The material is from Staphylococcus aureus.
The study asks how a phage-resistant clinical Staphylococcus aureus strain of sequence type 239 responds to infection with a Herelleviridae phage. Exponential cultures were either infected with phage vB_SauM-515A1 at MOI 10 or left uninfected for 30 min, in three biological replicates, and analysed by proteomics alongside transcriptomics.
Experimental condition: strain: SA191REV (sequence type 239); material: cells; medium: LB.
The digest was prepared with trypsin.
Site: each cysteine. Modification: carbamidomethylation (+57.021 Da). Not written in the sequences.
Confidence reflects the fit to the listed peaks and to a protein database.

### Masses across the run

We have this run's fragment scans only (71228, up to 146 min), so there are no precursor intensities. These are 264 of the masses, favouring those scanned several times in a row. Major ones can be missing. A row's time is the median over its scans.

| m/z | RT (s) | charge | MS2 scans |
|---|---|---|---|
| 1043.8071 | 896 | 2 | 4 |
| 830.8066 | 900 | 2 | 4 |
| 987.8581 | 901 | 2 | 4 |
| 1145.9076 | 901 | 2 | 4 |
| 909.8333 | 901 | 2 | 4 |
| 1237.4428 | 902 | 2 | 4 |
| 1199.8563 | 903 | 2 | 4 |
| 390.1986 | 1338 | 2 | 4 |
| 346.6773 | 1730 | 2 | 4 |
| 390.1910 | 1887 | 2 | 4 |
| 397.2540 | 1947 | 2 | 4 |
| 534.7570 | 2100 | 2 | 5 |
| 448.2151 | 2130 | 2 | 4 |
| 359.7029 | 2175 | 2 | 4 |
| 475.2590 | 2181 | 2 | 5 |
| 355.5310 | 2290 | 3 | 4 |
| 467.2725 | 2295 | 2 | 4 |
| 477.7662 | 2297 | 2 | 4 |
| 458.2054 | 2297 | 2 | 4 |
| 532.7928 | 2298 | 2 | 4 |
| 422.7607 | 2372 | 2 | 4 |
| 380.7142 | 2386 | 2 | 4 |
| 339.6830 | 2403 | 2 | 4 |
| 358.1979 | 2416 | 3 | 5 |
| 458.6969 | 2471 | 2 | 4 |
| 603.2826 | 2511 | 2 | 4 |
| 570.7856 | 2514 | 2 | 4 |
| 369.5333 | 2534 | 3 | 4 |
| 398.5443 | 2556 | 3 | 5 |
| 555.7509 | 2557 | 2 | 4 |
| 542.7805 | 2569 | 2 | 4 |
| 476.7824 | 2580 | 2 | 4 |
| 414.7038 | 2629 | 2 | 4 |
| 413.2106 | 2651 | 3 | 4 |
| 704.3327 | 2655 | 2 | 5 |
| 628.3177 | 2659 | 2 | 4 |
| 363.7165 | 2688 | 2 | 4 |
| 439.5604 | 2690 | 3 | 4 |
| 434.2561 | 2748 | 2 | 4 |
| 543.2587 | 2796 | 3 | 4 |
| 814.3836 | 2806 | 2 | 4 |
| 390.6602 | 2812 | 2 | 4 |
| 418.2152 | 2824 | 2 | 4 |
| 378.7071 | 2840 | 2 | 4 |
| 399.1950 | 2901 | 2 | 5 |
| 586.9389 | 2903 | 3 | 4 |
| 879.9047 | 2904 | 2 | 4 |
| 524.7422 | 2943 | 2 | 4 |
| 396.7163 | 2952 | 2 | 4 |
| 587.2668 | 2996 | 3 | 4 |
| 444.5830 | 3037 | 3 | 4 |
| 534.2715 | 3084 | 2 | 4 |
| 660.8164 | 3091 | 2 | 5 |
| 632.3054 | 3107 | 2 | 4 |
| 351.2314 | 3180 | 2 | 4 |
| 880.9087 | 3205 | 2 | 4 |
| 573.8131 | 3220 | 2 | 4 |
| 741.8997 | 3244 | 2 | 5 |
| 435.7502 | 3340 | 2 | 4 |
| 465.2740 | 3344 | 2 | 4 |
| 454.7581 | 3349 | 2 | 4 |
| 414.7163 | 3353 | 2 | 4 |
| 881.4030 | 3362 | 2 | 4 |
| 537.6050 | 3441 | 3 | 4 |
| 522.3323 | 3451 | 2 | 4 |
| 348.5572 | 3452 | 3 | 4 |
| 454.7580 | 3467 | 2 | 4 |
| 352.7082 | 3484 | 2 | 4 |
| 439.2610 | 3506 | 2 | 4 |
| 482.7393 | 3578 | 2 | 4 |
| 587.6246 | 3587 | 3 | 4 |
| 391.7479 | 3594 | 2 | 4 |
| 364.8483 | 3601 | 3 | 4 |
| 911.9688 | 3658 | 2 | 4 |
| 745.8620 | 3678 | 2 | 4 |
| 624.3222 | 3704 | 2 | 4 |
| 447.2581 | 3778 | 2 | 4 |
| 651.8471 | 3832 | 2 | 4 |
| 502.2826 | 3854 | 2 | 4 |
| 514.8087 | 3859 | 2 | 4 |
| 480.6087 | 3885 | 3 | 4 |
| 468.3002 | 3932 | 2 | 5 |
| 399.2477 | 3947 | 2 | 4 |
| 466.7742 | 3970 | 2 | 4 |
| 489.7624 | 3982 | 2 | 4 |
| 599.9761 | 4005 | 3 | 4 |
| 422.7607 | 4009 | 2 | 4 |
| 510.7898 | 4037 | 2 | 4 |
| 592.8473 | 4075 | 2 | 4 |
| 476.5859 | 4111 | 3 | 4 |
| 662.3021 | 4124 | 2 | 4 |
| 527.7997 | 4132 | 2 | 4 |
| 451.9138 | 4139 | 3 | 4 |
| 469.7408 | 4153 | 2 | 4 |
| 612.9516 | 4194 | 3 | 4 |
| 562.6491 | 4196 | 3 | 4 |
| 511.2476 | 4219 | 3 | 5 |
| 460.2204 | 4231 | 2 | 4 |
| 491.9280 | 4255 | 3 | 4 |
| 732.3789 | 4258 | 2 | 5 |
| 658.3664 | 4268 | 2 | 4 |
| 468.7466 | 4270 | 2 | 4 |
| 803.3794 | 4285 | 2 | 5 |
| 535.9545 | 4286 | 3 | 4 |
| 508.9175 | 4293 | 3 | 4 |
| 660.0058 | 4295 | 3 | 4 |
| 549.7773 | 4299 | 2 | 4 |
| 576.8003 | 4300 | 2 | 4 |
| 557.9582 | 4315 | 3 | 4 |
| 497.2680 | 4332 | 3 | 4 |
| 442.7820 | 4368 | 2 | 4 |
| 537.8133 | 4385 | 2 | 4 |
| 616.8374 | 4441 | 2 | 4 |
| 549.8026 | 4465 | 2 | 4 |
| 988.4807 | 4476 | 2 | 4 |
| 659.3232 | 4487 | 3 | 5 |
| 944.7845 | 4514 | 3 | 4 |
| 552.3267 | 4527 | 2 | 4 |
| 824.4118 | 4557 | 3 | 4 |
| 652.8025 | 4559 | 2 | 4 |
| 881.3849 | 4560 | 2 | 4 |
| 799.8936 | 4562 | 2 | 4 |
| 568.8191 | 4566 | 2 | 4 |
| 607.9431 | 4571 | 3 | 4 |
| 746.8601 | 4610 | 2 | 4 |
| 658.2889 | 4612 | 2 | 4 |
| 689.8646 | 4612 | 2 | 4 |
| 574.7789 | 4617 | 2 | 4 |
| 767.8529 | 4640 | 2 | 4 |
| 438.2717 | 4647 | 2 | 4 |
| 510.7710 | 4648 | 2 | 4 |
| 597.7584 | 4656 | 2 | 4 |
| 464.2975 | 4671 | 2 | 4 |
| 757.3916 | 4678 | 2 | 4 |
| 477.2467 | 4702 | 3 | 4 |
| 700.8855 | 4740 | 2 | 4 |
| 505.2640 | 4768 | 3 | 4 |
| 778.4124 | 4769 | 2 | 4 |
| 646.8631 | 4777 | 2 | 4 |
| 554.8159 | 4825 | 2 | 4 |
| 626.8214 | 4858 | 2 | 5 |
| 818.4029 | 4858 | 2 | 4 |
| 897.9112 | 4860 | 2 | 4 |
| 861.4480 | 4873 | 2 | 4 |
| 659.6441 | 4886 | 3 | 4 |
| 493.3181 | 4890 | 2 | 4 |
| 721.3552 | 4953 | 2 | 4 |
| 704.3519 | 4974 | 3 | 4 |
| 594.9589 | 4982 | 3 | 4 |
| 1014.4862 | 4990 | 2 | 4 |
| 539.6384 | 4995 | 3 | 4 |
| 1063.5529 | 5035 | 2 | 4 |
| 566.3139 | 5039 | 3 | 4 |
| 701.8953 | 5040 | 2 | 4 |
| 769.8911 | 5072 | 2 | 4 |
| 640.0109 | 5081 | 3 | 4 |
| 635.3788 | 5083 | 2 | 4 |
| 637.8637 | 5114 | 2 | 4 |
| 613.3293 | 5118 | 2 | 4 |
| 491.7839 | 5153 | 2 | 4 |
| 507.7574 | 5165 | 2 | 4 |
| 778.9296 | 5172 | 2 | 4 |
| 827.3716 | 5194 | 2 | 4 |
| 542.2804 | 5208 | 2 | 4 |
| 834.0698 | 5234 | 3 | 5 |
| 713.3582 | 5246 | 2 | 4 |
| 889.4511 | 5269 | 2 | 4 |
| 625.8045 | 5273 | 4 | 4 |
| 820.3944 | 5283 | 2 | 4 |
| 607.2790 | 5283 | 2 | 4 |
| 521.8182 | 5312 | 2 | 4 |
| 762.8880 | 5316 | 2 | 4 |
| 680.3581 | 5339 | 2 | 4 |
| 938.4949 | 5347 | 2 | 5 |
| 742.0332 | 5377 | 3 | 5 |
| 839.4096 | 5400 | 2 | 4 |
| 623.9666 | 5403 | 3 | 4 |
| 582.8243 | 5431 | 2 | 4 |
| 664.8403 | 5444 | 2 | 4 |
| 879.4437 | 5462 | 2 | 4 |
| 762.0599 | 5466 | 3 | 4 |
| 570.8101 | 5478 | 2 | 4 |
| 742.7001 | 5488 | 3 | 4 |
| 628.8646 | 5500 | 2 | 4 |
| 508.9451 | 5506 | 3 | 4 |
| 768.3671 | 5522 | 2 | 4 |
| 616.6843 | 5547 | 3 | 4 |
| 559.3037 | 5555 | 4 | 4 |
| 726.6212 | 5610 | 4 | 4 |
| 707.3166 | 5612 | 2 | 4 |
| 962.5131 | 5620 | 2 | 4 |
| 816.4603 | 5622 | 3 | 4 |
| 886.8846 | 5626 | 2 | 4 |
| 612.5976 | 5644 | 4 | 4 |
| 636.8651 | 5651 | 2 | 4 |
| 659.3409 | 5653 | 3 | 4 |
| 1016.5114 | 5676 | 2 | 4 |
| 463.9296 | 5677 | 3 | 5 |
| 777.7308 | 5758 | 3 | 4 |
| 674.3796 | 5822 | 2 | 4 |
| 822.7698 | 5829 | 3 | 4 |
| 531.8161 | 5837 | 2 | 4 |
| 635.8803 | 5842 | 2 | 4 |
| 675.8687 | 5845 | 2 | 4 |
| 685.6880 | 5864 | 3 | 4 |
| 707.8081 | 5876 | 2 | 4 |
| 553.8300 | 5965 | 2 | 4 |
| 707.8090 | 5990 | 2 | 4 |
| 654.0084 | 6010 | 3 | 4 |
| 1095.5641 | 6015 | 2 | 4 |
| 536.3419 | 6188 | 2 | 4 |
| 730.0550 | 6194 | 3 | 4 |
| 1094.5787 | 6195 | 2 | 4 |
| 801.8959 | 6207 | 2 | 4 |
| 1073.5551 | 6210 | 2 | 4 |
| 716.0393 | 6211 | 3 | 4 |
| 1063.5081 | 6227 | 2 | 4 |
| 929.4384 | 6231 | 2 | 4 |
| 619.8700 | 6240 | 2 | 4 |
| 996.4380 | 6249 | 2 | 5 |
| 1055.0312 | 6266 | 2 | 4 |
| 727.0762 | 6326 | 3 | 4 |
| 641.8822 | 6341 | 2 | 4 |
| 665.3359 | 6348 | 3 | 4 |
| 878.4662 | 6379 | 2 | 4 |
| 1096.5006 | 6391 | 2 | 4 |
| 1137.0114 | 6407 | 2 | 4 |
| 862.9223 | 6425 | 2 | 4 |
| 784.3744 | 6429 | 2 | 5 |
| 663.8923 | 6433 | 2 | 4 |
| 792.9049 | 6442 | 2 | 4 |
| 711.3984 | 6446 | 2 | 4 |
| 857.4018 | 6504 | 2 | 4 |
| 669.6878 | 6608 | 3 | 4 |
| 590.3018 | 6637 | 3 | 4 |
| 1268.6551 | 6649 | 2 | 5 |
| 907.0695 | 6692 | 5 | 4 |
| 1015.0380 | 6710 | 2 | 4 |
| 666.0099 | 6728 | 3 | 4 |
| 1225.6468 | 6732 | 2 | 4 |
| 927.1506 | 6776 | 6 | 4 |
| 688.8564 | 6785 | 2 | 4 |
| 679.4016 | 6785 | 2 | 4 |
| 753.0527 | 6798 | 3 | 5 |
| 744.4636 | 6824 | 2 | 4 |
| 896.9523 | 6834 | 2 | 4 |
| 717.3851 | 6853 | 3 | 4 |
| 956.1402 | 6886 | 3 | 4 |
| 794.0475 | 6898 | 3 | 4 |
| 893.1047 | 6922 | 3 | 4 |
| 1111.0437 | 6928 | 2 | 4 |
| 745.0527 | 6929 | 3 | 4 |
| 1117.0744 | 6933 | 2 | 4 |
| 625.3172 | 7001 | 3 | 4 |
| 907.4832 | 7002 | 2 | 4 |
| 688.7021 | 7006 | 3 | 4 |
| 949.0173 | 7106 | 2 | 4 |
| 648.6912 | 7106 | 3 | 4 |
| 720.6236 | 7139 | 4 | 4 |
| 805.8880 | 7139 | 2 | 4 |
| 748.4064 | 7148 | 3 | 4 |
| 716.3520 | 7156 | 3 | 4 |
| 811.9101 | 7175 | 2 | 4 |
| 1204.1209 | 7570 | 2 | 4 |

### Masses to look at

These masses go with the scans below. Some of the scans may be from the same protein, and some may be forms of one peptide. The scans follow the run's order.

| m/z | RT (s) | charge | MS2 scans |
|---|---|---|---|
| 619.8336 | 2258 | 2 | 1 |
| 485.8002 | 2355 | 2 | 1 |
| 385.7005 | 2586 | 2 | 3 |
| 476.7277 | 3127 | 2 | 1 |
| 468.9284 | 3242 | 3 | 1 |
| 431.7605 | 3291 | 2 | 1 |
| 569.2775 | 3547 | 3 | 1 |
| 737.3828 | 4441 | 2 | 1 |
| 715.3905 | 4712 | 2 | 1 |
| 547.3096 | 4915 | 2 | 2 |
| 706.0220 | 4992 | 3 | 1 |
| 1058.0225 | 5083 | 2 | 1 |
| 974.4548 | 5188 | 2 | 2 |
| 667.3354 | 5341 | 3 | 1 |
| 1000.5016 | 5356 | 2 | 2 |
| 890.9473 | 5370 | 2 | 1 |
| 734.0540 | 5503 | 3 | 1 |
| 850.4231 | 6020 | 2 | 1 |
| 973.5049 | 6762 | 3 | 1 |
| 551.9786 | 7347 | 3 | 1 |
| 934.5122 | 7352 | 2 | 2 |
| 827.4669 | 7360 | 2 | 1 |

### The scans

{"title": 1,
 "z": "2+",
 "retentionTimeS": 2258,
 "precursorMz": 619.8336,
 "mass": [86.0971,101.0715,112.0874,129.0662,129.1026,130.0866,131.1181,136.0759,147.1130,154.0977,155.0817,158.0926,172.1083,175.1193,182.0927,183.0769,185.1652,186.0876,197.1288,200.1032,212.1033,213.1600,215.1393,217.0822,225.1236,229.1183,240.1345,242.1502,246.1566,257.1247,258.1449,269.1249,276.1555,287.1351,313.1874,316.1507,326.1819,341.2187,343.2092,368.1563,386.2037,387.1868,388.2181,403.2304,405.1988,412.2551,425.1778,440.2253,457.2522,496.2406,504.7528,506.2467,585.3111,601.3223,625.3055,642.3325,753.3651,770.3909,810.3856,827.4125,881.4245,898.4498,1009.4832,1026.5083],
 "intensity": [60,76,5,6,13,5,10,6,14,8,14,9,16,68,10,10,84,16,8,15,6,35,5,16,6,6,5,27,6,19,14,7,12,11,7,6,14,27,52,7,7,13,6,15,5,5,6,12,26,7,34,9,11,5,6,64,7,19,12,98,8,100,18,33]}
Call: VLQAGQGQNPAR, 0.99
Peak assignments: 86.0971 = immonium L/I, 101.0715 = immonium Q, 112.0874 = immonium R-NH3, 129.0662 = internal-AG, 158.0926 = y1-NH3, 172.1083 = internal-QA-CO, 175.1193 = y1, 185.1652 = a2, 186.0876 = internal-GQ, 200.1032 = internal-QA, 212.1033 = internal-NP, 213.1600 = b2, 242.1502 = internal-LQ, 246.1566 = y2, 257.1247 = internal-QAG, 313.1874 = internal-LQA, 326.1819 = y3-NH3, 341.2187 = b3, 343.2092 = y3, 412.2551 = b4, 440.2253 = y4-NH3, 457.2522 = y4, 585.3111 = y5, 625.3055 = y6-NH3, 642.3325 = y6, 753.3651 = y7-NH3, 770.3909 = y7, 810.3856 = y8-NH3, 827.4125 = y8, 881.4245 = y9-NH3, 898.4498 = y9, 1009.4832 = y10-NH3, 1026.5083 = y10

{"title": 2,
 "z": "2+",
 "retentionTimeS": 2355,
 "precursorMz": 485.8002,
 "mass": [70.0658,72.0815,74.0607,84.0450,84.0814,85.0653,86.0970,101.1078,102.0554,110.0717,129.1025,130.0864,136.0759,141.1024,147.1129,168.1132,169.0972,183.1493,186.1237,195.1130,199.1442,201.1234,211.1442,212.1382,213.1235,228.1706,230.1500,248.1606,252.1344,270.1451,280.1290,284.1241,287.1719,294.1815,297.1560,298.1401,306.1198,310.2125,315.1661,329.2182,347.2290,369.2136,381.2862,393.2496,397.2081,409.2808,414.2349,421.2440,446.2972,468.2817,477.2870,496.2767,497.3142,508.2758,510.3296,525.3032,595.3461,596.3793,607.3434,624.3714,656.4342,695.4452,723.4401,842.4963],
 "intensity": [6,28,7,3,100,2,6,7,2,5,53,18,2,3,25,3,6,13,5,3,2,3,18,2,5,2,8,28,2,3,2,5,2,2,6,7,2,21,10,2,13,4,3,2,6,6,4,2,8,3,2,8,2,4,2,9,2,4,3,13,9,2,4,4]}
Call: KGEPIVVTK, 0.99
Peak assignments: 70.0658 = immonium P, 72.0815 = immonium V, 74.0607 = immonium T, 84.0450 = immonium E-H2O, 84.0814 = immonium K-NH3, 86.0970 = immonium L/I, 101.1078 = a1, 102.0554 = immonium E, 129.1025 = y1-H2O, 130.0864 = y1-NH3, 147.1129 = y1, 168.1132 = b2-H2O, 169.0972 = b2-NH3, 183.1493 = internal-PI-CO, 186.1237 = b2, 199.1442 = internal-VV, 201.1234 = internal-VT, 211.1442 = internal-PI, 230.1500 = y2-H2O, 248.1606 = y2, 284.1241 = internal-GEP, 287.1719 = a3, 297.1560 = b3-H2O, 298.1401 = b3-NH3, 310.2125 = internal-PIV, 315.1661 = b3, 329.2182 = y3-H2O, 347.2290 = y3, 397.2081 = internal-GEPI, 409.2808 = internal-PIVV, 446.2972 = y4, 477.2870 = p-NH3++, 508.2758 = b5-NH3, 510.3296 = internal-PIVVT, 525.3032 = b5, 596.3793 = a6, 607.3434 = b6-NH3, 624.3714 = b6, 656.4342 = y6, 695.4452 = a7, 723.4401 = b7, 842.4963 = y8

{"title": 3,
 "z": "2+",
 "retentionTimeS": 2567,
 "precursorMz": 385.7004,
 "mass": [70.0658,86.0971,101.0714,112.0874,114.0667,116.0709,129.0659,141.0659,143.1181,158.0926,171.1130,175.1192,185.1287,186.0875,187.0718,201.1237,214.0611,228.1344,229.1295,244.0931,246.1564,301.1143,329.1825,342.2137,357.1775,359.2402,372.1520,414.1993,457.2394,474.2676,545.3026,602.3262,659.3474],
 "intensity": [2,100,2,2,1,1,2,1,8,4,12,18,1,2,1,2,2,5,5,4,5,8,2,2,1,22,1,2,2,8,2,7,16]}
Call: QGQNPAR, 0.75
Peak assignments: 70.0658 = immonium P, 101.0714 = a1, 112.0874 = immonium R-NH3, 158.0926 = a2, 175.1192 = y1, 186.0875 = b2, 229.1295 = y4++, 246.1564 = y2

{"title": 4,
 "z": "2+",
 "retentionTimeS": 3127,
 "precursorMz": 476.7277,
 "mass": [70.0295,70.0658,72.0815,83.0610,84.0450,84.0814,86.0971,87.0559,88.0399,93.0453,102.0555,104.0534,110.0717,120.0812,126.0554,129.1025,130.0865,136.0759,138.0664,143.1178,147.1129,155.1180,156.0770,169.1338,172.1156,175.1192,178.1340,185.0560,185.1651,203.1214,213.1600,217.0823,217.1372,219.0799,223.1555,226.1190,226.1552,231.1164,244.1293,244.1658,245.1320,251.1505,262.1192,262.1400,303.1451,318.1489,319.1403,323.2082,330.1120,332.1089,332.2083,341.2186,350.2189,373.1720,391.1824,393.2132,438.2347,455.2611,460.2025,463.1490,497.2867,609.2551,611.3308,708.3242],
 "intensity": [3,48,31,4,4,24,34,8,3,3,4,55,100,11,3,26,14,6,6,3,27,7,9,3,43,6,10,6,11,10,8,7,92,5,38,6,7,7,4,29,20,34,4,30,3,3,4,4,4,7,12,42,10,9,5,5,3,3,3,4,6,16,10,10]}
Call: MLVMSEDK, 0.99
Peak assignments: 72.0815 = immonium V, 84.0450 = immonium E-H2O, 84.0814 = immonium K-NH3, 86.0971 = immonium L/I, 88.0399 = immonium D, 102.0555 = immonium E, 104.0534 = immonium M, 129.1025 = y1-H2O, 130.0865 = y1-NH3, 147.1129 = y1, 217.1372 = a2, 244.1293 = y2-H2O, 245.1320 = b2, 262.1400 = y2, 318.1489 = internal-VMS, 332.1089 = internal-SED, 373.1720 = y3-H2O, 391.1824 = y3, 460.2025 = y4-H2O, 463.1490 = internal-MSED, 609.2551 = y5, 708.3242 = y6

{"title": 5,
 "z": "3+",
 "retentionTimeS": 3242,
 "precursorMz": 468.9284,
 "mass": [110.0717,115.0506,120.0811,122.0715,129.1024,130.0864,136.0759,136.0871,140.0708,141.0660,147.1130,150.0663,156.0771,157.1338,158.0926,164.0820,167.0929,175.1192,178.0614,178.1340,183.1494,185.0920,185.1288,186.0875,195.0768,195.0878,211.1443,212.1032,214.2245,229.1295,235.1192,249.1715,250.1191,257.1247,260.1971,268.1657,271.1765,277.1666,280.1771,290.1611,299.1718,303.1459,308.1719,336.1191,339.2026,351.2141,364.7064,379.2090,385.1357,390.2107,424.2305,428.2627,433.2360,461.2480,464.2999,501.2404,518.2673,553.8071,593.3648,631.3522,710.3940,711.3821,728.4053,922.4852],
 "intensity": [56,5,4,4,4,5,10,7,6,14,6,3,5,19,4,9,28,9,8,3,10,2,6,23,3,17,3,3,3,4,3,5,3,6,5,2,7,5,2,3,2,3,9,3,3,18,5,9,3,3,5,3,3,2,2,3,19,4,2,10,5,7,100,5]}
Call: GGAIALGHPIGASGAR, 0.99
Peak assignments: 110.0717 = immonium H, 115.0506 = b2, 157.1338 = internal-AI-CO, 158.0926 = a3, 167.0929 = internal-GH-CO, 175.1192 = y1, 183.1494 = internal-PI-CO, 185.1288 = internal-AI, 186.0875 = b3, 195.0878 = internal-GH, 211.1443 = internal-PI, 229.1295 = y2-NH3, 235.1192 = internal-HP, 268.1657 = internal-PIG, 271.1765 = a4, 299.1718 = b4, 308.1719 = internal-LGH, 339.2026 = internal-PIGA, 364.7064 = y8++, 379.2090 = internal-ALGH, 390.2107 = y4, 424.2305 = y9-H2O++, 433.2360 = y9++, 461.2480 = y5, 501.2404 = y6-NH3, 518.2673 = y6, 553.8071 = y12++, 631.3522 = y7, 710.3940 = y8-H2O, 711.3821 = y8-NH3, 728.4053 = y8, 922.4852 = y10

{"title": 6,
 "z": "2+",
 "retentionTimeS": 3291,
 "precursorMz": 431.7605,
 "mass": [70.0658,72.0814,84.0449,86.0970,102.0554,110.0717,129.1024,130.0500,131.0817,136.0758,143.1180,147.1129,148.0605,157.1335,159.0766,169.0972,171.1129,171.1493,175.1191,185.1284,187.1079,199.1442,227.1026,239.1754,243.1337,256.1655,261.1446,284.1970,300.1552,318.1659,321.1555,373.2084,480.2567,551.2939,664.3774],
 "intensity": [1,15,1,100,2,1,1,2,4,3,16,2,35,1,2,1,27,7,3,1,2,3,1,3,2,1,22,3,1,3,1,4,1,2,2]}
Call: VVLAAAYR, 0.99
Peak assignments: 72.0814 = immonium V, 86.0970 = immonium L/I, 136.0758 = immonium Y, 157.1335 = internal-LA-CO, 171.1493 = a2, 175.1191 = y1, 185.1284 = internal-LA, 199.1442 = b2, 256.1655 = internal-LAA, 284.1970 = internal-VLA, 321.1555 = y2-NH3, 480.2567 = y4, 551.2939 = y5, 664.3774 = y6

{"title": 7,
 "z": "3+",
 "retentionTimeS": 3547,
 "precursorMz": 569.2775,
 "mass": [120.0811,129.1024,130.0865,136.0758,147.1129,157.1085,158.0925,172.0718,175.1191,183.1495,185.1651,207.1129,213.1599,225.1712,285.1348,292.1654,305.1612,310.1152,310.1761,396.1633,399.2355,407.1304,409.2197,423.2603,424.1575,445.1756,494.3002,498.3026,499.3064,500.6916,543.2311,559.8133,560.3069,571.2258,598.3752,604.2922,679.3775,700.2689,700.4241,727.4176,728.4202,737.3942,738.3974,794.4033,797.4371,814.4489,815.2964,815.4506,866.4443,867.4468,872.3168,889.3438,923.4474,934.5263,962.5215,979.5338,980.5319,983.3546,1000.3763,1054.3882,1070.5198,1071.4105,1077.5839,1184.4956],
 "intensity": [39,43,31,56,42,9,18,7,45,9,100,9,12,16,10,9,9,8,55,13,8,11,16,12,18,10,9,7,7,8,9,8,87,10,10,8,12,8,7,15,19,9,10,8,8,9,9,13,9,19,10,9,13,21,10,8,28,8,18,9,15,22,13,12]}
Call: VINGDHFEDGQALYK, 0.99
Peak assignments: 120.0811 = immonium F, 129.1024 = y1-H2O, 130.0865 = y1-NH3, 136.0758 = immonium Y, 147.1129 = y1, 185.1651 = a2, 213.1599 = b2, 292.1654 = y2-H2O, 310.1152 = internal-GDH, 310.1761 = y2, 423.2603 = y3, 424.1575 = internal-NGDH, 494.3002 = y4, 604.2922 = y10++, 679.3775 = y6, 794.4033 = y7, 923.4474 = y8, 1070.5198 = y9

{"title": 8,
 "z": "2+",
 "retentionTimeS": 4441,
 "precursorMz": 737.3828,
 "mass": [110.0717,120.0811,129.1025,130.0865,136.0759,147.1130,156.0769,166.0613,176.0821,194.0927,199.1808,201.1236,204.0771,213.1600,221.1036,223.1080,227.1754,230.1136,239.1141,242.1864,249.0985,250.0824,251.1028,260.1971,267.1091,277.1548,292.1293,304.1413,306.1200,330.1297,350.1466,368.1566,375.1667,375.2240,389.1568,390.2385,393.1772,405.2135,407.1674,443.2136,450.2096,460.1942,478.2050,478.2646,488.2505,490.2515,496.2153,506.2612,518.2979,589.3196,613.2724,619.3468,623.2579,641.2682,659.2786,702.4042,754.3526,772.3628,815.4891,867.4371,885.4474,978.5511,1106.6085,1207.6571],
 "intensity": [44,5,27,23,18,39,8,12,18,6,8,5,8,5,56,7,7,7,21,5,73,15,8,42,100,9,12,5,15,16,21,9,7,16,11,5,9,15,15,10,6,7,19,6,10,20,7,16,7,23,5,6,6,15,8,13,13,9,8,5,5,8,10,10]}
Call: EHTGAYLIVDDLK, 0.99
Peak assignments: 110.0717 = immonium H, 129.1025 = y1-H2O, 130.0865 = y1-NH3, 136.0759 = immonium Y, 147.1130 = y1, 199.1808 = internal-LI-CO, 213.1600 = internal-IV, 227.1754 = internal-LI, 230.1136 = internal-TGA, 239.1141 = a2, 242.1864 = y2-H2O, 249.0985 = b2-H2O, 260.1971 = y2, 267.1091 = b2, 277.1548 = internal-YL, 292.1293 = internal-GAY, 330.1297 = internal-VDD, 350.1466 = b3-H2O, 368.1566 = b3, 375.2240 = y3, 390.2385 = internal-YLI, 393.1772 = internal-TGAY, 405.2135 = internal-GAYL, 407.1674 = b4-H2O, 443.2136 = internal-IVDD, 478.2050 = b5-H2O, 490.2515 = y4, 496.2153 = b5, 589.3196 = y5, 641.2682 = b6-H2O, 659.2786 = b6, 702.4042 = y6, 754.3526 = b7-H2O, 772.3628 = b7, 815.4891 = y7, 867.4371 = b8-H2O, 885.4474 = b8, 978.5511 = y8, 1106.6085 = y10, 1207.6571 = y11

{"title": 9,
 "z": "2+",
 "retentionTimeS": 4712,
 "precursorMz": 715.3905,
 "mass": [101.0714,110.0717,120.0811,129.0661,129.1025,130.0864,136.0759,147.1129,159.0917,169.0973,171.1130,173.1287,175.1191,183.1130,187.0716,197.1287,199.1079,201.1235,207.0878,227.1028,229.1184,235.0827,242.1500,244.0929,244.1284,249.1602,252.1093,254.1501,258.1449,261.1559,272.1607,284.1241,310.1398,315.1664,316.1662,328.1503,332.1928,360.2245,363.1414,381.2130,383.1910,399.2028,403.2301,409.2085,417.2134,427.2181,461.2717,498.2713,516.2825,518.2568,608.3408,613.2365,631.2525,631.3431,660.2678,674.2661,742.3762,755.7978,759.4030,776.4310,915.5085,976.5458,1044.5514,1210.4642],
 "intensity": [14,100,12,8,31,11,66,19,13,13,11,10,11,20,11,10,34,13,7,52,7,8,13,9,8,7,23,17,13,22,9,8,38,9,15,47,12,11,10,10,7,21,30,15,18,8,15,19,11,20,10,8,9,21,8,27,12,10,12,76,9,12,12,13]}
Call: GGLPETVPAFTVNK, 0.99
Peak assignments: 120.0811 = immonium F, 129.1025 = y1-H2O, 130.0864 = y1-NH3, 147.1129 = y1, 244.1284 = y2-NH3, 261.1559 = y2, 360.2245 = y3, 461.2717 = y4, 608.3408 = y5, 759.4030 = y7-NH3, 776.4310 = y7, 976.5458 = y9

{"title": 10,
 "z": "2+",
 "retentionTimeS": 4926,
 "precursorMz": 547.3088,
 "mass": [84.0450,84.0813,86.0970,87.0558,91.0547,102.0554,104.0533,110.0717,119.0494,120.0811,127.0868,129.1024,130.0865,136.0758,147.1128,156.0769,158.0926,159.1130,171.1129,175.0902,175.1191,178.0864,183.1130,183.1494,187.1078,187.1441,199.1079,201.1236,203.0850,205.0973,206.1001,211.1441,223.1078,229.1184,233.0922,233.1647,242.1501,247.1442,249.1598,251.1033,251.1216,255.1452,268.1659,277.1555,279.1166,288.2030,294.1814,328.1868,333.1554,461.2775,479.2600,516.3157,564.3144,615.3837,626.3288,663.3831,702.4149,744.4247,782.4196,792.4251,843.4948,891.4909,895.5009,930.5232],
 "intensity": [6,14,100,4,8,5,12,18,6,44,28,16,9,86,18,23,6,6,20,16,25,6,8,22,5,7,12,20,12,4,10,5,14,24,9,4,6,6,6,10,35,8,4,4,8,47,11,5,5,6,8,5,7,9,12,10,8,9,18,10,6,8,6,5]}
Call: TPIGVFGGAFK, 0.90
Peak assignments: 84.0813 = immonium K-NH3, 86.0970 = immonium L/I, 120.0811 = immonium F, 129.1024 = y1-H2O, 130.0865 = y1-NH3, 147.1128 = y1, 171.1129 = a2, 199.1079 = b2, 268.1659 = internal-PIG, 277.1555 = y2-NH3, 294.1814 = y2, 333.1554 = internal-FGGA, 479.2600 = y5, 626.3288 = y6, 782.4196 = y8, 895.5009 = y9

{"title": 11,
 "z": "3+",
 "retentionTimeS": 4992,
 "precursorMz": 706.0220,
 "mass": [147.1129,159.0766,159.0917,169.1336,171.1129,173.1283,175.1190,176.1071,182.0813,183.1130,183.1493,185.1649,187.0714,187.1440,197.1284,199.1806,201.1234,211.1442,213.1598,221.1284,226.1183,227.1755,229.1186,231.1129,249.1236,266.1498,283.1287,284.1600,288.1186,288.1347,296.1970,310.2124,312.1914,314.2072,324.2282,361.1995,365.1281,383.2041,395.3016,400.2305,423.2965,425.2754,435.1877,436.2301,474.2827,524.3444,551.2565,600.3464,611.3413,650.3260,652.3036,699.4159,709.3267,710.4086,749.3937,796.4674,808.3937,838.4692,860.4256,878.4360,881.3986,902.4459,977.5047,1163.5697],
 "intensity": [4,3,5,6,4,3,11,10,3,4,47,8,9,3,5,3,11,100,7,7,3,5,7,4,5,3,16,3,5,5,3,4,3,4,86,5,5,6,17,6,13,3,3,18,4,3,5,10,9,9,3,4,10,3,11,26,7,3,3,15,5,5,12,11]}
Call: AQQNGEFDSEIVPVSIPQR with an M+2 precursor, 0.45; or AQQN[Deamidated]GEFDSEIVPVSIPQR with an M+1 precursor, 0.20
Deamidation and a 13C precursor both add about 1 Da.
Peak assignments, taking the likeliest candidate: 175.1190 = y1, 383.2041 = y3-NH3, 400.2305 = y3, 600.3464 = y5, 699.4159 = y6, 796.4674 = y7

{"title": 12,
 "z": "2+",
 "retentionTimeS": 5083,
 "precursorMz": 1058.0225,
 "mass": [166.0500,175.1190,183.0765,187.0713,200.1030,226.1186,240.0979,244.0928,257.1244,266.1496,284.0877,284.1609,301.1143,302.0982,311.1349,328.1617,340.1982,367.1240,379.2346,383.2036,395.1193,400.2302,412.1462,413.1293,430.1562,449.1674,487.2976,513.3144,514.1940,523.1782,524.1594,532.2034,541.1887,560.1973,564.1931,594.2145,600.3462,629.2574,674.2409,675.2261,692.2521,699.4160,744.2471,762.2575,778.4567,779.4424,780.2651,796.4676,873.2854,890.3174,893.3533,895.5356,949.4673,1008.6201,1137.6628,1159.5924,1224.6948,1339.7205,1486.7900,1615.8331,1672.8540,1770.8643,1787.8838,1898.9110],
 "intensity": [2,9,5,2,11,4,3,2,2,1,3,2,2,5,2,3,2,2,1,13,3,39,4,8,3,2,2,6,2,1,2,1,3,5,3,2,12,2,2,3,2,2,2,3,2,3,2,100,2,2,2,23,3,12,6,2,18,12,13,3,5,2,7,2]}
Call: AQQN[Deamidated]GEFDSEIVPVSIPQR, 0.99
Peak assignments: 175.1190 = y1, 183.0765 = b2-NH3, 187.0713 = internal-GE, 200.1030 = b2, 226.1186 = internal-PQ, 244.0928 = internal-QN[Deamidated], 257.1244 = internal-QQ, 266.1496 = internal-PVS-H2O, 284.0877 = internal-N[Deamidated]GE-H2O, 284.1609 = internal-PVS, 301.1143 = internal-QN[Deamidated]G, 302.0982 = internal-N[Deamidated]GE, 311.1349 = b3-NH3, 328.1617 = b3, 383.2036 = y3-NH3, 400.2302 = y3, 430.1562 = internal-QN[Deamidated]GE, 449.1674 = internal-N[Deamidated]GEF, 513.3144 = y4, 600.3462 = y5, 629.2574 = b6, 699.4160 = y6, 778.4567 = y7-H2O, 779.4424 = y7-NH3, 796.4676 = y7, 895.5356 = y8, 949.4673 = y17-H2O++, 1008.6201 = y9, 1137.6628 = y10, 1224.6948 = y11, 1339.7205 = y12, 1486.7900 = y13, 1615.8331 = y14, 1672.8540 = y15, 1770.8643 = y16-NH3, 1787.8838 = y16, 1898.9110 = y17-NH3

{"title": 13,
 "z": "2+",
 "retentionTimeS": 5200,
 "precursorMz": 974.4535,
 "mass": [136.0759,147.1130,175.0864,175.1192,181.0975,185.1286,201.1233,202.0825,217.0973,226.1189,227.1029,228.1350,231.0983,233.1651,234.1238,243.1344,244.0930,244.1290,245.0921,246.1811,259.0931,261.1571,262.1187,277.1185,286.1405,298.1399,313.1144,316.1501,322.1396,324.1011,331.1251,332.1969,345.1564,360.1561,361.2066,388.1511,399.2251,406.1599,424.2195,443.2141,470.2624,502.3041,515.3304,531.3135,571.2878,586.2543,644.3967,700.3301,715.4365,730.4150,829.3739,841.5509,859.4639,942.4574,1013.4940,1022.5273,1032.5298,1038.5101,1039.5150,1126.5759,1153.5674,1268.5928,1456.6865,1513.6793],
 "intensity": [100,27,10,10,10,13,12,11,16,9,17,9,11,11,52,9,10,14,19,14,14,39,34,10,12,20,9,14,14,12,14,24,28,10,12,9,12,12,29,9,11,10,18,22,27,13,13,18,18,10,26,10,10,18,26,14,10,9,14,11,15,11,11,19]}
Call: NFTESNEIAIEEFYNK, 0.99
Peak assignments: 136.0759 = immonium Y, 147.1130 = y1, 185.1286 = internal-IA, 202.0825 = internal-SN, 231.0983 = internal-TE, 234.1238 = a2, 243.1344 = internal-EI, 244.0930 = internal-NE, 244.1290 = y2-NH3, 245.0921 = b2-NH3, 259.0931 = internal-EE, 261.1571 = y2, 262.1187 = b2, 277.1185 = internal-EF, 313.1144 = internal-ESN-H2O, 331.1251 = internal-ESN, 345.1564 = b3-H2O, 388.1511 = internal-EEF-H2O, 406.1599 = internal-EEF, 424.2195 = y3, 443.2141 = internal-AIEE, 571.2878 = y4, 700.3301 = y5, 829.3739 = y6, 942.4574 = y7, 1013.4940 = y8, 1126.5759 = y9, 1456.6865 = y12

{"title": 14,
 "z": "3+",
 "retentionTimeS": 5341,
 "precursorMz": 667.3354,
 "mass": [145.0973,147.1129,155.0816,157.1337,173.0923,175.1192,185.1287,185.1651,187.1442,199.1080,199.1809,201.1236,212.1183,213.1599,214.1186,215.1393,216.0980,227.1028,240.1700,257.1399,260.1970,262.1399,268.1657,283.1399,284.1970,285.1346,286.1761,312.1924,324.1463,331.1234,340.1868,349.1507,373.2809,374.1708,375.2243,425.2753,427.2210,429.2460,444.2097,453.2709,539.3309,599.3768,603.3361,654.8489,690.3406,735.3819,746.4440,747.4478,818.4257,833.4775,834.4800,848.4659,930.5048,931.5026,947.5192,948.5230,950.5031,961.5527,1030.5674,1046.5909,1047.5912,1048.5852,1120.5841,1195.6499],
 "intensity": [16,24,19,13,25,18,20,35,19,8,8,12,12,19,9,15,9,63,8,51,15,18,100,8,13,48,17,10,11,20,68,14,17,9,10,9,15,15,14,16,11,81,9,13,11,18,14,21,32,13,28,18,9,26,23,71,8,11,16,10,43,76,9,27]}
Call: IAVMTDSTSYLSQDLIDK, 0.90
Peak assignments: 147.1129 = y1, 157.1337 = a2, 185.1287 = b2, 262.1399 = y2, 284.1970 = b3, 375.2243 = y3, 603.3361 = y5, 818.4257 = y7, 931.5026 = y8

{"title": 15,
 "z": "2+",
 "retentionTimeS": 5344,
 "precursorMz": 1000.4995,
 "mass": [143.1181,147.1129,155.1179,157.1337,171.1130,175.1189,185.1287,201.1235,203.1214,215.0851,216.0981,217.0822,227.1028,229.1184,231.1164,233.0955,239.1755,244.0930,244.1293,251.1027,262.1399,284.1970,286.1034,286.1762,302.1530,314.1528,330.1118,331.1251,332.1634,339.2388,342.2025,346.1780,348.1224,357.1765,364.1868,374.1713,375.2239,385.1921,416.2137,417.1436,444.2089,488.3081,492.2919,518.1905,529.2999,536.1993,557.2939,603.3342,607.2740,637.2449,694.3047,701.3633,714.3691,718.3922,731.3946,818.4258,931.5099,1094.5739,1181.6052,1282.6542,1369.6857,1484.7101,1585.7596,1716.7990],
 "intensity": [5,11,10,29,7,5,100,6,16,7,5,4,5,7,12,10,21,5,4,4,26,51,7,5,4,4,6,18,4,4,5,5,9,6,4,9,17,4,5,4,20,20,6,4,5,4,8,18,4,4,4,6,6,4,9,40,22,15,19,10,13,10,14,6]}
The same neutral mass as scan 14, at another charge and at about the same time. The peaks in common include scan 14's b2, b3, y1, y2, y3, y5, y7 and y8.
Call: IAVMTDSTSYLSQDLIDK, 0.99
Peak assignments: 143.1181 = internal-AV-CO, 147.1129 = y1, 157.1337 = a2, 171.1130 = internal-AV, 185.1287 = b2, 201.1235 = internal-LS, 203.1214 = internal-VM-CO, 215.0851 = internal-MT-H2O, 216.0981 = internal-SQ, 217.0822 = internal-TD, 229.1184 = internal-DL, 231.1164 = internal-VM, 233.0955 = internal-MT, 244.0930 = internal-QD, 244.1293 = y2-H2O, 251.1027 = internal-SY, 262.1399 = y2, 284.1970 = b3, 302.1530 = internal-AVM, 314.1528 = internal-VMT-H2O, 330.1118 = internal-MTD-H2O, 331.1251 = internal-SQD, 332.1634 = internal-VMT, 342.2025 = internal-DLI, 346.1780 = internal-SYL-H2O, 348.1224 = internal-MTD, 357.1765 = internal-QDL, 364.1868 = internal-SYL, 375.2239 = y3, 444.2089 = internal-LSQD, 488.3081 = y4, 603.3342 = y5, 714.3691 = y6-NH3, 731.3946 = y6, 818.4258 = y7, 931.5099 = y8, 1094.5739 = y9, 1181.6052 = y10, 1282.6542 = y11, 1369.6857 = y12, 1484.7101 = y13, 1585.7596 = y14, 1716.7990 = y15

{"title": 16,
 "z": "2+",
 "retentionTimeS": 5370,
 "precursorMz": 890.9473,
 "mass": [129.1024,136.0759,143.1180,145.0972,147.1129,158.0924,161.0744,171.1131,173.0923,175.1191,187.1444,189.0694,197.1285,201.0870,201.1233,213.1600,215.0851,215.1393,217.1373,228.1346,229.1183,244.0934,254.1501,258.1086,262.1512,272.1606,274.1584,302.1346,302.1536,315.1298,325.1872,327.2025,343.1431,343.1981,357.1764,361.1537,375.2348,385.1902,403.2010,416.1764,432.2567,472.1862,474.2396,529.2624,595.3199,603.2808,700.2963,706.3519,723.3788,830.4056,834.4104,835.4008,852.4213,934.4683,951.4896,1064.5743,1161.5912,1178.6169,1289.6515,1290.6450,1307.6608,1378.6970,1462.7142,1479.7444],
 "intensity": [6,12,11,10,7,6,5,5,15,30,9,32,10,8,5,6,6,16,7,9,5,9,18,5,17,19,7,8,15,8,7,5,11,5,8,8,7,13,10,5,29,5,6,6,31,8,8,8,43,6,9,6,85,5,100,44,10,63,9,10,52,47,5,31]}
Call: MGITAENLVEQYGISR, 0.99
Peak assignments: 136.0759 = immonium Y, 143.1180 = internal-GI-CO, 145.0972 = internal-TA-CO, 158.0924 = y1-NH3, 161.0744 = a2, 171.1131 = internal-GI, 173.0923 = internal-TA, 175.1191 = y1, 187.1444 = internal-IT-CO, 189.0694 = b2, 197.1285 = internal-IT-H2O, 201.0870 = internal-AE, 201.1233 = internal-IS, 213.1600 = internal-LV, 215.1393 = internal-IT, 228.1346 = internal-NL, 229.1183 = internal-VE, 244.0934 = internal-EN, 254.1501 = internal-GIT-H2O, 258.1086 = internal-EQ, 262.1512 = y2, 272.1606 = internal-GIT, 274.1584 = a3, 302.1346 = internal-TAE, 302.1536 = b3, 315.1298 = internal-AEN, 327.2025 = internal-NLV, 343.1981 = internal-GITA, 357.1764 = internal-ENL, 375.2348 = y3, 385.1902 = b4-H2O, 403.2010 = b4, 416.1764 = internal-TAEN, 432.2567 = y4, 474.2396 = b5, 595.3199 = y5, 603.2808 = b6, 700.2963 = b7-NH3, 706.3519 = y6-NH3, 723.3788 = y6, 830.4056 = b8, 834.4104 = y7-H2O, 835.4008 = y7-NH3, 852.4213 = y7, 934.4683 = y8-NH3, 951.4896 = y8, 1064.5743 = y9, 1161.5912 = y10-NH3, 1178.6169 = y10, 1289.6515 = y11-H2O, 1290.6450 = y11-H2O isotope, 1307.6608 = y11, 1378.6970 = y12, 1462.7142 = y13-NH3, 1479.7444 = y13

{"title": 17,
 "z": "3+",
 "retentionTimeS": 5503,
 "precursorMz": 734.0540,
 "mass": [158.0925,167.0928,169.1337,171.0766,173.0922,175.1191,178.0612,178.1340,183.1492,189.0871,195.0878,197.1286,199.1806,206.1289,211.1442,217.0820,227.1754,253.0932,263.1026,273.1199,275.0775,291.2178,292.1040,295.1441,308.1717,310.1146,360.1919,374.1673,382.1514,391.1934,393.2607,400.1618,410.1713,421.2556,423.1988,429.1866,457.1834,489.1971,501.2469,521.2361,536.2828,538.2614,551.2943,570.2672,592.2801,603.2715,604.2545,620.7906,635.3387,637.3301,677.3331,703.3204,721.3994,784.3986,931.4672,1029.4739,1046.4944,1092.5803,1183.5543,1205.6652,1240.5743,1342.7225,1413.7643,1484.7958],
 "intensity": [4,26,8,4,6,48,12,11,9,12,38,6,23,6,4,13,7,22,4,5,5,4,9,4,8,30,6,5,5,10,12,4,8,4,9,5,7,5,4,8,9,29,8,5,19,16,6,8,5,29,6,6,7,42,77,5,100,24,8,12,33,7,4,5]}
Call: SEFGPVVAAHLGSGGLGLGYVGR, 0.90
Peak assignments: 158.0925 = y1-NH3, 175.1191 = y1, 189.0871 = a2, 217.0820 = b2, 551.2943 = y5, 721.3994 = y7, 1092.5803 = y12, 1205.6652 = y13, 1342.7225 = y14, 1413.7643 = y15, 1484.7958 = y16

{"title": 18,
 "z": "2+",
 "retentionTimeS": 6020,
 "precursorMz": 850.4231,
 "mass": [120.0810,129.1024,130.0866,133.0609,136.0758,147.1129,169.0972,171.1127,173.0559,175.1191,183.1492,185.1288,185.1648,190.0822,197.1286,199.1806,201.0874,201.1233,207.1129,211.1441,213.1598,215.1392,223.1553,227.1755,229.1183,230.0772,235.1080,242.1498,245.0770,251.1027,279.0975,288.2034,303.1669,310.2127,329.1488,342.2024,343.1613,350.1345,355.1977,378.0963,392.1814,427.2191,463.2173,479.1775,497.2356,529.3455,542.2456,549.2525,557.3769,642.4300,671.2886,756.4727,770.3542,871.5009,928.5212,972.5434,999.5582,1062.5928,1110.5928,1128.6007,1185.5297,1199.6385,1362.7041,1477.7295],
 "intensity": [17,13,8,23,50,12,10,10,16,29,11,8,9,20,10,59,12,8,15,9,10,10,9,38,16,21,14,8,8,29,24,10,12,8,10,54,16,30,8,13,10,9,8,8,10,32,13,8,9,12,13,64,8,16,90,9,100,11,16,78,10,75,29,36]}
Call: ETGLNPSEIDEVIIGN, 0.75
Peak assignments: 133.0609 = y1, 173.0559 = y2-NH3, 190.0822 = y2, 303.1669 = y3, 497.2356 = b5-H2O, 1185.5297 = b11

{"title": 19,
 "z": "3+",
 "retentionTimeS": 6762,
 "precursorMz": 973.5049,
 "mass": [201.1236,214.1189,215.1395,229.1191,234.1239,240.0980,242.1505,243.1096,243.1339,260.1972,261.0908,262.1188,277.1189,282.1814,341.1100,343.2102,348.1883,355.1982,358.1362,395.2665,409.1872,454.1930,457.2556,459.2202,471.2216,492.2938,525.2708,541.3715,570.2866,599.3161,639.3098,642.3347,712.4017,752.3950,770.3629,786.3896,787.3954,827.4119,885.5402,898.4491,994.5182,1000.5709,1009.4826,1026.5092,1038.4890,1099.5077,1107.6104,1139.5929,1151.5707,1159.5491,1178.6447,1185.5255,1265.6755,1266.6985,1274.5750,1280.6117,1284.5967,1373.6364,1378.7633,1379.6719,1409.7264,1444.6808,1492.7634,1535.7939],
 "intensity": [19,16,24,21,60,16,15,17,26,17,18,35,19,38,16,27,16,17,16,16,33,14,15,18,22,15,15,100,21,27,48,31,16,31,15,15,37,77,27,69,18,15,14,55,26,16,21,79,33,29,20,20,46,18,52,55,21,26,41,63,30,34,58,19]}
Relative to scan 1, the neutral mass is about 1679.84 Da heavier. The peaks in common include that scan's y3, y4, y6, y8, y9 and y10.
Call: ETGLNPSEINEVIIGNVLQAGQGQNPAR, 0.90
Peak assignments: 243.1096 = internal-GQG, 343.2102 = y3, 457.2556 = y4, 642.3347 = y6, 827.4119 = y8, 898.4491 = y9, 1009.4826 = y10-NH3, 1026.5092 = y10, 1139.5929 = y11, 1379.6719 = b13-NH3, 1409.7264 = y14, 1492.7634 = b14-NH3

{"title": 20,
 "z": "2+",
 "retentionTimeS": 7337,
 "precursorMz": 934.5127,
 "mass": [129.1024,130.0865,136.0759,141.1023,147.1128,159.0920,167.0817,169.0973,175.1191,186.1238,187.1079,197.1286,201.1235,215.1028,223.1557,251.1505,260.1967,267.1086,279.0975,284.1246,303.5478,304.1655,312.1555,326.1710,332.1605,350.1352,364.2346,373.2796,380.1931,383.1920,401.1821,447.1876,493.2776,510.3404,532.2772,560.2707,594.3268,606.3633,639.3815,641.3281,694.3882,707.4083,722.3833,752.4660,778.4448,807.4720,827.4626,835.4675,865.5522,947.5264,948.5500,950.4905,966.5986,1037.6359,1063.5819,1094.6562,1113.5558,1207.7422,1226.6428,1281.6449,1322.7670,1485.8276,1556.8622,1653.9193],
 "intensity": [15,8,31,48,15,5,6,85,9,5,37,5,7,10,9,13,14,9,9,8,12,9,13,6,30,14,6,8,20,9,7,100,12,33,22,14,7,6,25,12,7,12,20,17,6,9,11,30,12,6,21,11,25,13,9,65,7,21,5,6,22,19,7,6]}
Call: DVPAYDLGATLIEHIIK, 0.99
Peak assignments: 129.1024 = y1-H2O, 130.0865 = y1-NH3, 136.0759 = immonium Y, 147.1128 = y1, 187.1079 = a2, 215.1028 = b2, 260.1967 = y2, 312.1555 = b3, 332.1605 = internal-PAY, 350.1352 = internal-AYD, 364.2346 = internal-HII, 373.2796 = y3, 380.1931 = internal-IEH, 383.1920 = b4, 447.1876 = internal-PAYD, 493.2776 = internal-LIEH, 510.3404 = y4, 560.2707 = internal-PAYDL, 639.3815 = y5, 752.4660 = y6, 827.4626 = y15++, 865.5522 = y7, 966.5986 = y8, 1037.6359 = y9, 1094.6562 = y10, 1207.7422 = y11, 1322.7670 = y12, 1485.8276 = y13, 1556.8622 = y14, 1653.9193 = y15

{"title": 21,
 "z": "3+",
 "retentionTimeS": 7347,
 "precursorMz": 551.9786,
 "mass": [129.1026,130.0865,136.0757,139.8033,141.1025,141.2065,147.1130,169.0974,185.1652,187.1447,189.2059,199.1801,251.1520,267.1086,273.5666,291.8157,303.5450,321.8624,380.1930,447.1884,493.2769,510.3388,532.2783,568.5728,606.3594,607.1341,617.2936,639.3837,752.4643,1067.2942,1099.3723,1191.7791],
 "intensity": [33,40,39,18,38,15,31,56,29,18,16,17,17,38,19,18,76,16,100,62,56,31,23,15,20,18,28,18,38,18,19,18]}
Against scan 20, this peptide measures about 214.10 Da lighter. Shared peaks include scan 20's y1, y4, y5 and y6. Moved by the same mass: that scan's b4 to 169.0974 (b2 here).
Call: PAYDLGATLIEHIIK, 0.99
Peak assignments: 129.1026 = y1-H2O, 130.0865 = y1-NH3, 136.0757 = immonium Y, 141.1025 = a2, 147.1130 = y1, 169.0974 = b2, 187.1447 = y3++, 380.1930 = internal-IEH, 447.1884 = b4, 493.2769 = internal-LIEH, 510.3388 = y4, 617.2936 = b6, 639.3837 = y5, 752.4643 = y6

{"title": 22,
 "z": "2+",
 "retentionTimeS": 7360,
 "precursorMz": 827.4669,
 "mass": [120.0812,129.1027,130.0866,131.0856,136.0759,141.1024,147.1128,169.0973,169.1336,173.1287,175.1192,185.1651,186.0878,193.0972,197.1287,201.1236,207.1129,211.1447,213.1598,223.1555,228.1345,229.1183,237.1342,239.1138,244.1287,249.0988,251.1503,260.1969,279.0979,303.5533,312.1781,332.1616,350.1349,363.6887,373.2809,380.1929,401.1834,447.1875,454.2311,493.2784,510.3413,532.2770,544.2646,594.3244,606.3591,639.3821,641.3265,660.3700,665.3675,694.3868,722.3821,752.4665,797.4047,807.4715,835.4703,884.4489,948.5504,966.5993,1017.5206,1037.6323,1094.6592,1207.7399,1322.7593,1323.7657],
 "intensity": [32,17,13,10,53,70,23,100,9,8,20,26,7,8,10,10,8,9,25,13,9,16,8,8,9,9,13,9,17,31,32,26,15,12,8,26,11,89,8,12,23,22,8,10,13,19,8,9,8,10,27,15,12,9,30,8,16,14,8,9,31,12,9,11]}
Same neutral mass as scan 21, at another charge and at about the same time. Shared peaks include scan 21's b2, b4, y1, y4, y5 and y6.
Call: PAYDLGATLIEHIIK, 0.99
Peak assignments: 129.1027 = y1-H2O, 130.0866 = y1-NH3, 136.0759 = immonium Y, 141.1024 = a2, 147.1128 = y1, 169.0973 = b2, 201.1236 = internal-DL-CO, 223.1555 = internal-HI-CO, 229.1183 = internal-DL, 251.1503 = internal-HI, 260.1969 = y2, 279.0979 = internal-YD, 332.1616 = b3, 350.1349 = internal-AYD, 373.2809 = y3, 380.1929 = internal-IEH, 447.1875 = b4, 493.2784 = internal-LIEH, 510.3413 = y4, 639.3821 = y5, 641.3265 = b12++, 752.4665 = y6, 884.4489 = b9-H2O, 966.5993 = y8, 1037.6323 = y9, 1094.6592 = y10, 1207.7399 = y11, 1322.7593 = y12, 1323.7657 = y12 isotope

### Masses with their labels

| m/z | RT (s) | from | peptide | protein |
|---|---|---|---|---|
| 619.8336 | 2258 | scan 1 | VLQAGQGQNPAR | Probable acetyl-CoA acyltransferase (A0A068A3A2) |
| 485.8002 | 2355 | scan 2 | KGEPIVVTK | Probable acetyl-CoA acyltransferase (A0A068A3A2) |
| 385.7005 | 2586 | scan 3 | QGQNPAR (uncertain) | Probable acetyl-CoA acyltransferase (A0A068A3A2), if the peptide is right |
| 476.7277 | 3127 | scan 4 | MLVMSEDK | Probable acetyl-CoA acyltransferase (A0A068A3A2) |
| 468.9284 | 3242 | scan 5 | GGAIALGHPIGASGAR | Probable acetyl-CoA acyltransferase (A0A068A3A2) |
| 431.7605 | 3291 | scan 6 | VVLAAAYR | Probable acetyl-CoA acyltransferase (A0A068A3A2) |
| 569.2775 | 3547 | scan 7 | VINGDHFEDGQALYK | DegV domain-containing protein (P0A0N2) |
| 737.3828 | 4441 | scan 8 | EHTGAYLIVDDLK | DegV domain-containing protein (P0A0N2) |
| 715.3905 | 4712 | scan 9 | GGLPETVPAFTVNK | Probable acetyl-CoA acyltransferase (A0A068A3A2) |
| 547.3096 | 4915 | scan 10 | TPIGVFGGAFK | Probable acetyl-CoA acyltransferase (A0A068A3A2) |
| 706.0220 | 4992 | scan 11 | AQQNGEFDSEIVPVSIPQR with an M+2 precursor (only a guess) | Probable acetyl-CoA acyltransferase (A0A068A3A2), if the peptide is right |
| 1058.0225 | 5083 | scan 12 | AQQN[Deamidated]GEFDSEIVPVSIPQR | Probable acetyl-CoA acyltransferase (A0A068A3A2) |
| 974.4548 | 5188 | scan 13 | NFTESNEIAIEEFYNK | DegV domain-containing protein (P0A0N2) |
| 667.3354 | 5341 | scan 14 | IAVMTDSTSYLSQDLIDK | DegV domain-containing protein (P0A0N2) |
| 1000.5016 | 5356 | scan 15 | IAVMTDSTSYLSQDLIDK | DegV domain-containing protein (P0A0N2) |
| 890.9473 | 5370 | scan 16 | MGITAENLVEQYGISR | Probable acetyl-CoA acyltransferase (A0A068A3A2) |
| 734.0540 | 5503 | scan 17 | SEFGPVVAAHLGSGGLGLGYVGR | DegV domain-containing protein (P0A0N2) |
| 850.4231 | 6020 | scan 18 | ETGLNPSEIDEVIIGN (uncertain) | Probable acetyl-CoA acyltransferase (A0A068A3A2), if the peptide is right |
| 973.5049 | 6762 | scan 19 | ETGLNPSEINEVIIGNVLQAGQGQNPAR | a variant or close relative of Probable acetyl-CoA acyltransferase (A0A068A3A2) |
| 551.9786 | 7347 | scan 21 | PAYDLGATLIEHIIK | Probable acetyl-CoA acyltransferase (A0A068A3A2) |
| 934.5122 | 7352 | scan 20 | DVPAYDLGATLIEHIIK | Probable acetyl-CoA acyltransferase (A0A068A3A2) |
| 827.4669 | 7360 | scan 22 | PAYDLGATLIEHIIK | Probable acetyl-CoA acyltransferase (A0A068A3A2) |

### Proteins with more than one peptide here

- Scans 1, 2, 4, 5, 6, 9, 10, 12, 16, 19, 20, 21 and 22: 12 peptides of Probable acetyl-CoA acyltransferase (ACR79_09195, A0A068A3A2) or of its close relatives. Scans 3, 11 and 18 may belong here too.
- Scans 7, 8, 13, 14, 15 and 17: 5 peptides of DegV domain-containing protein (P0A0N2). These scans cover residues 3-20, 37-52, 154-166, 232-246 and 261-283 of its 288 residues.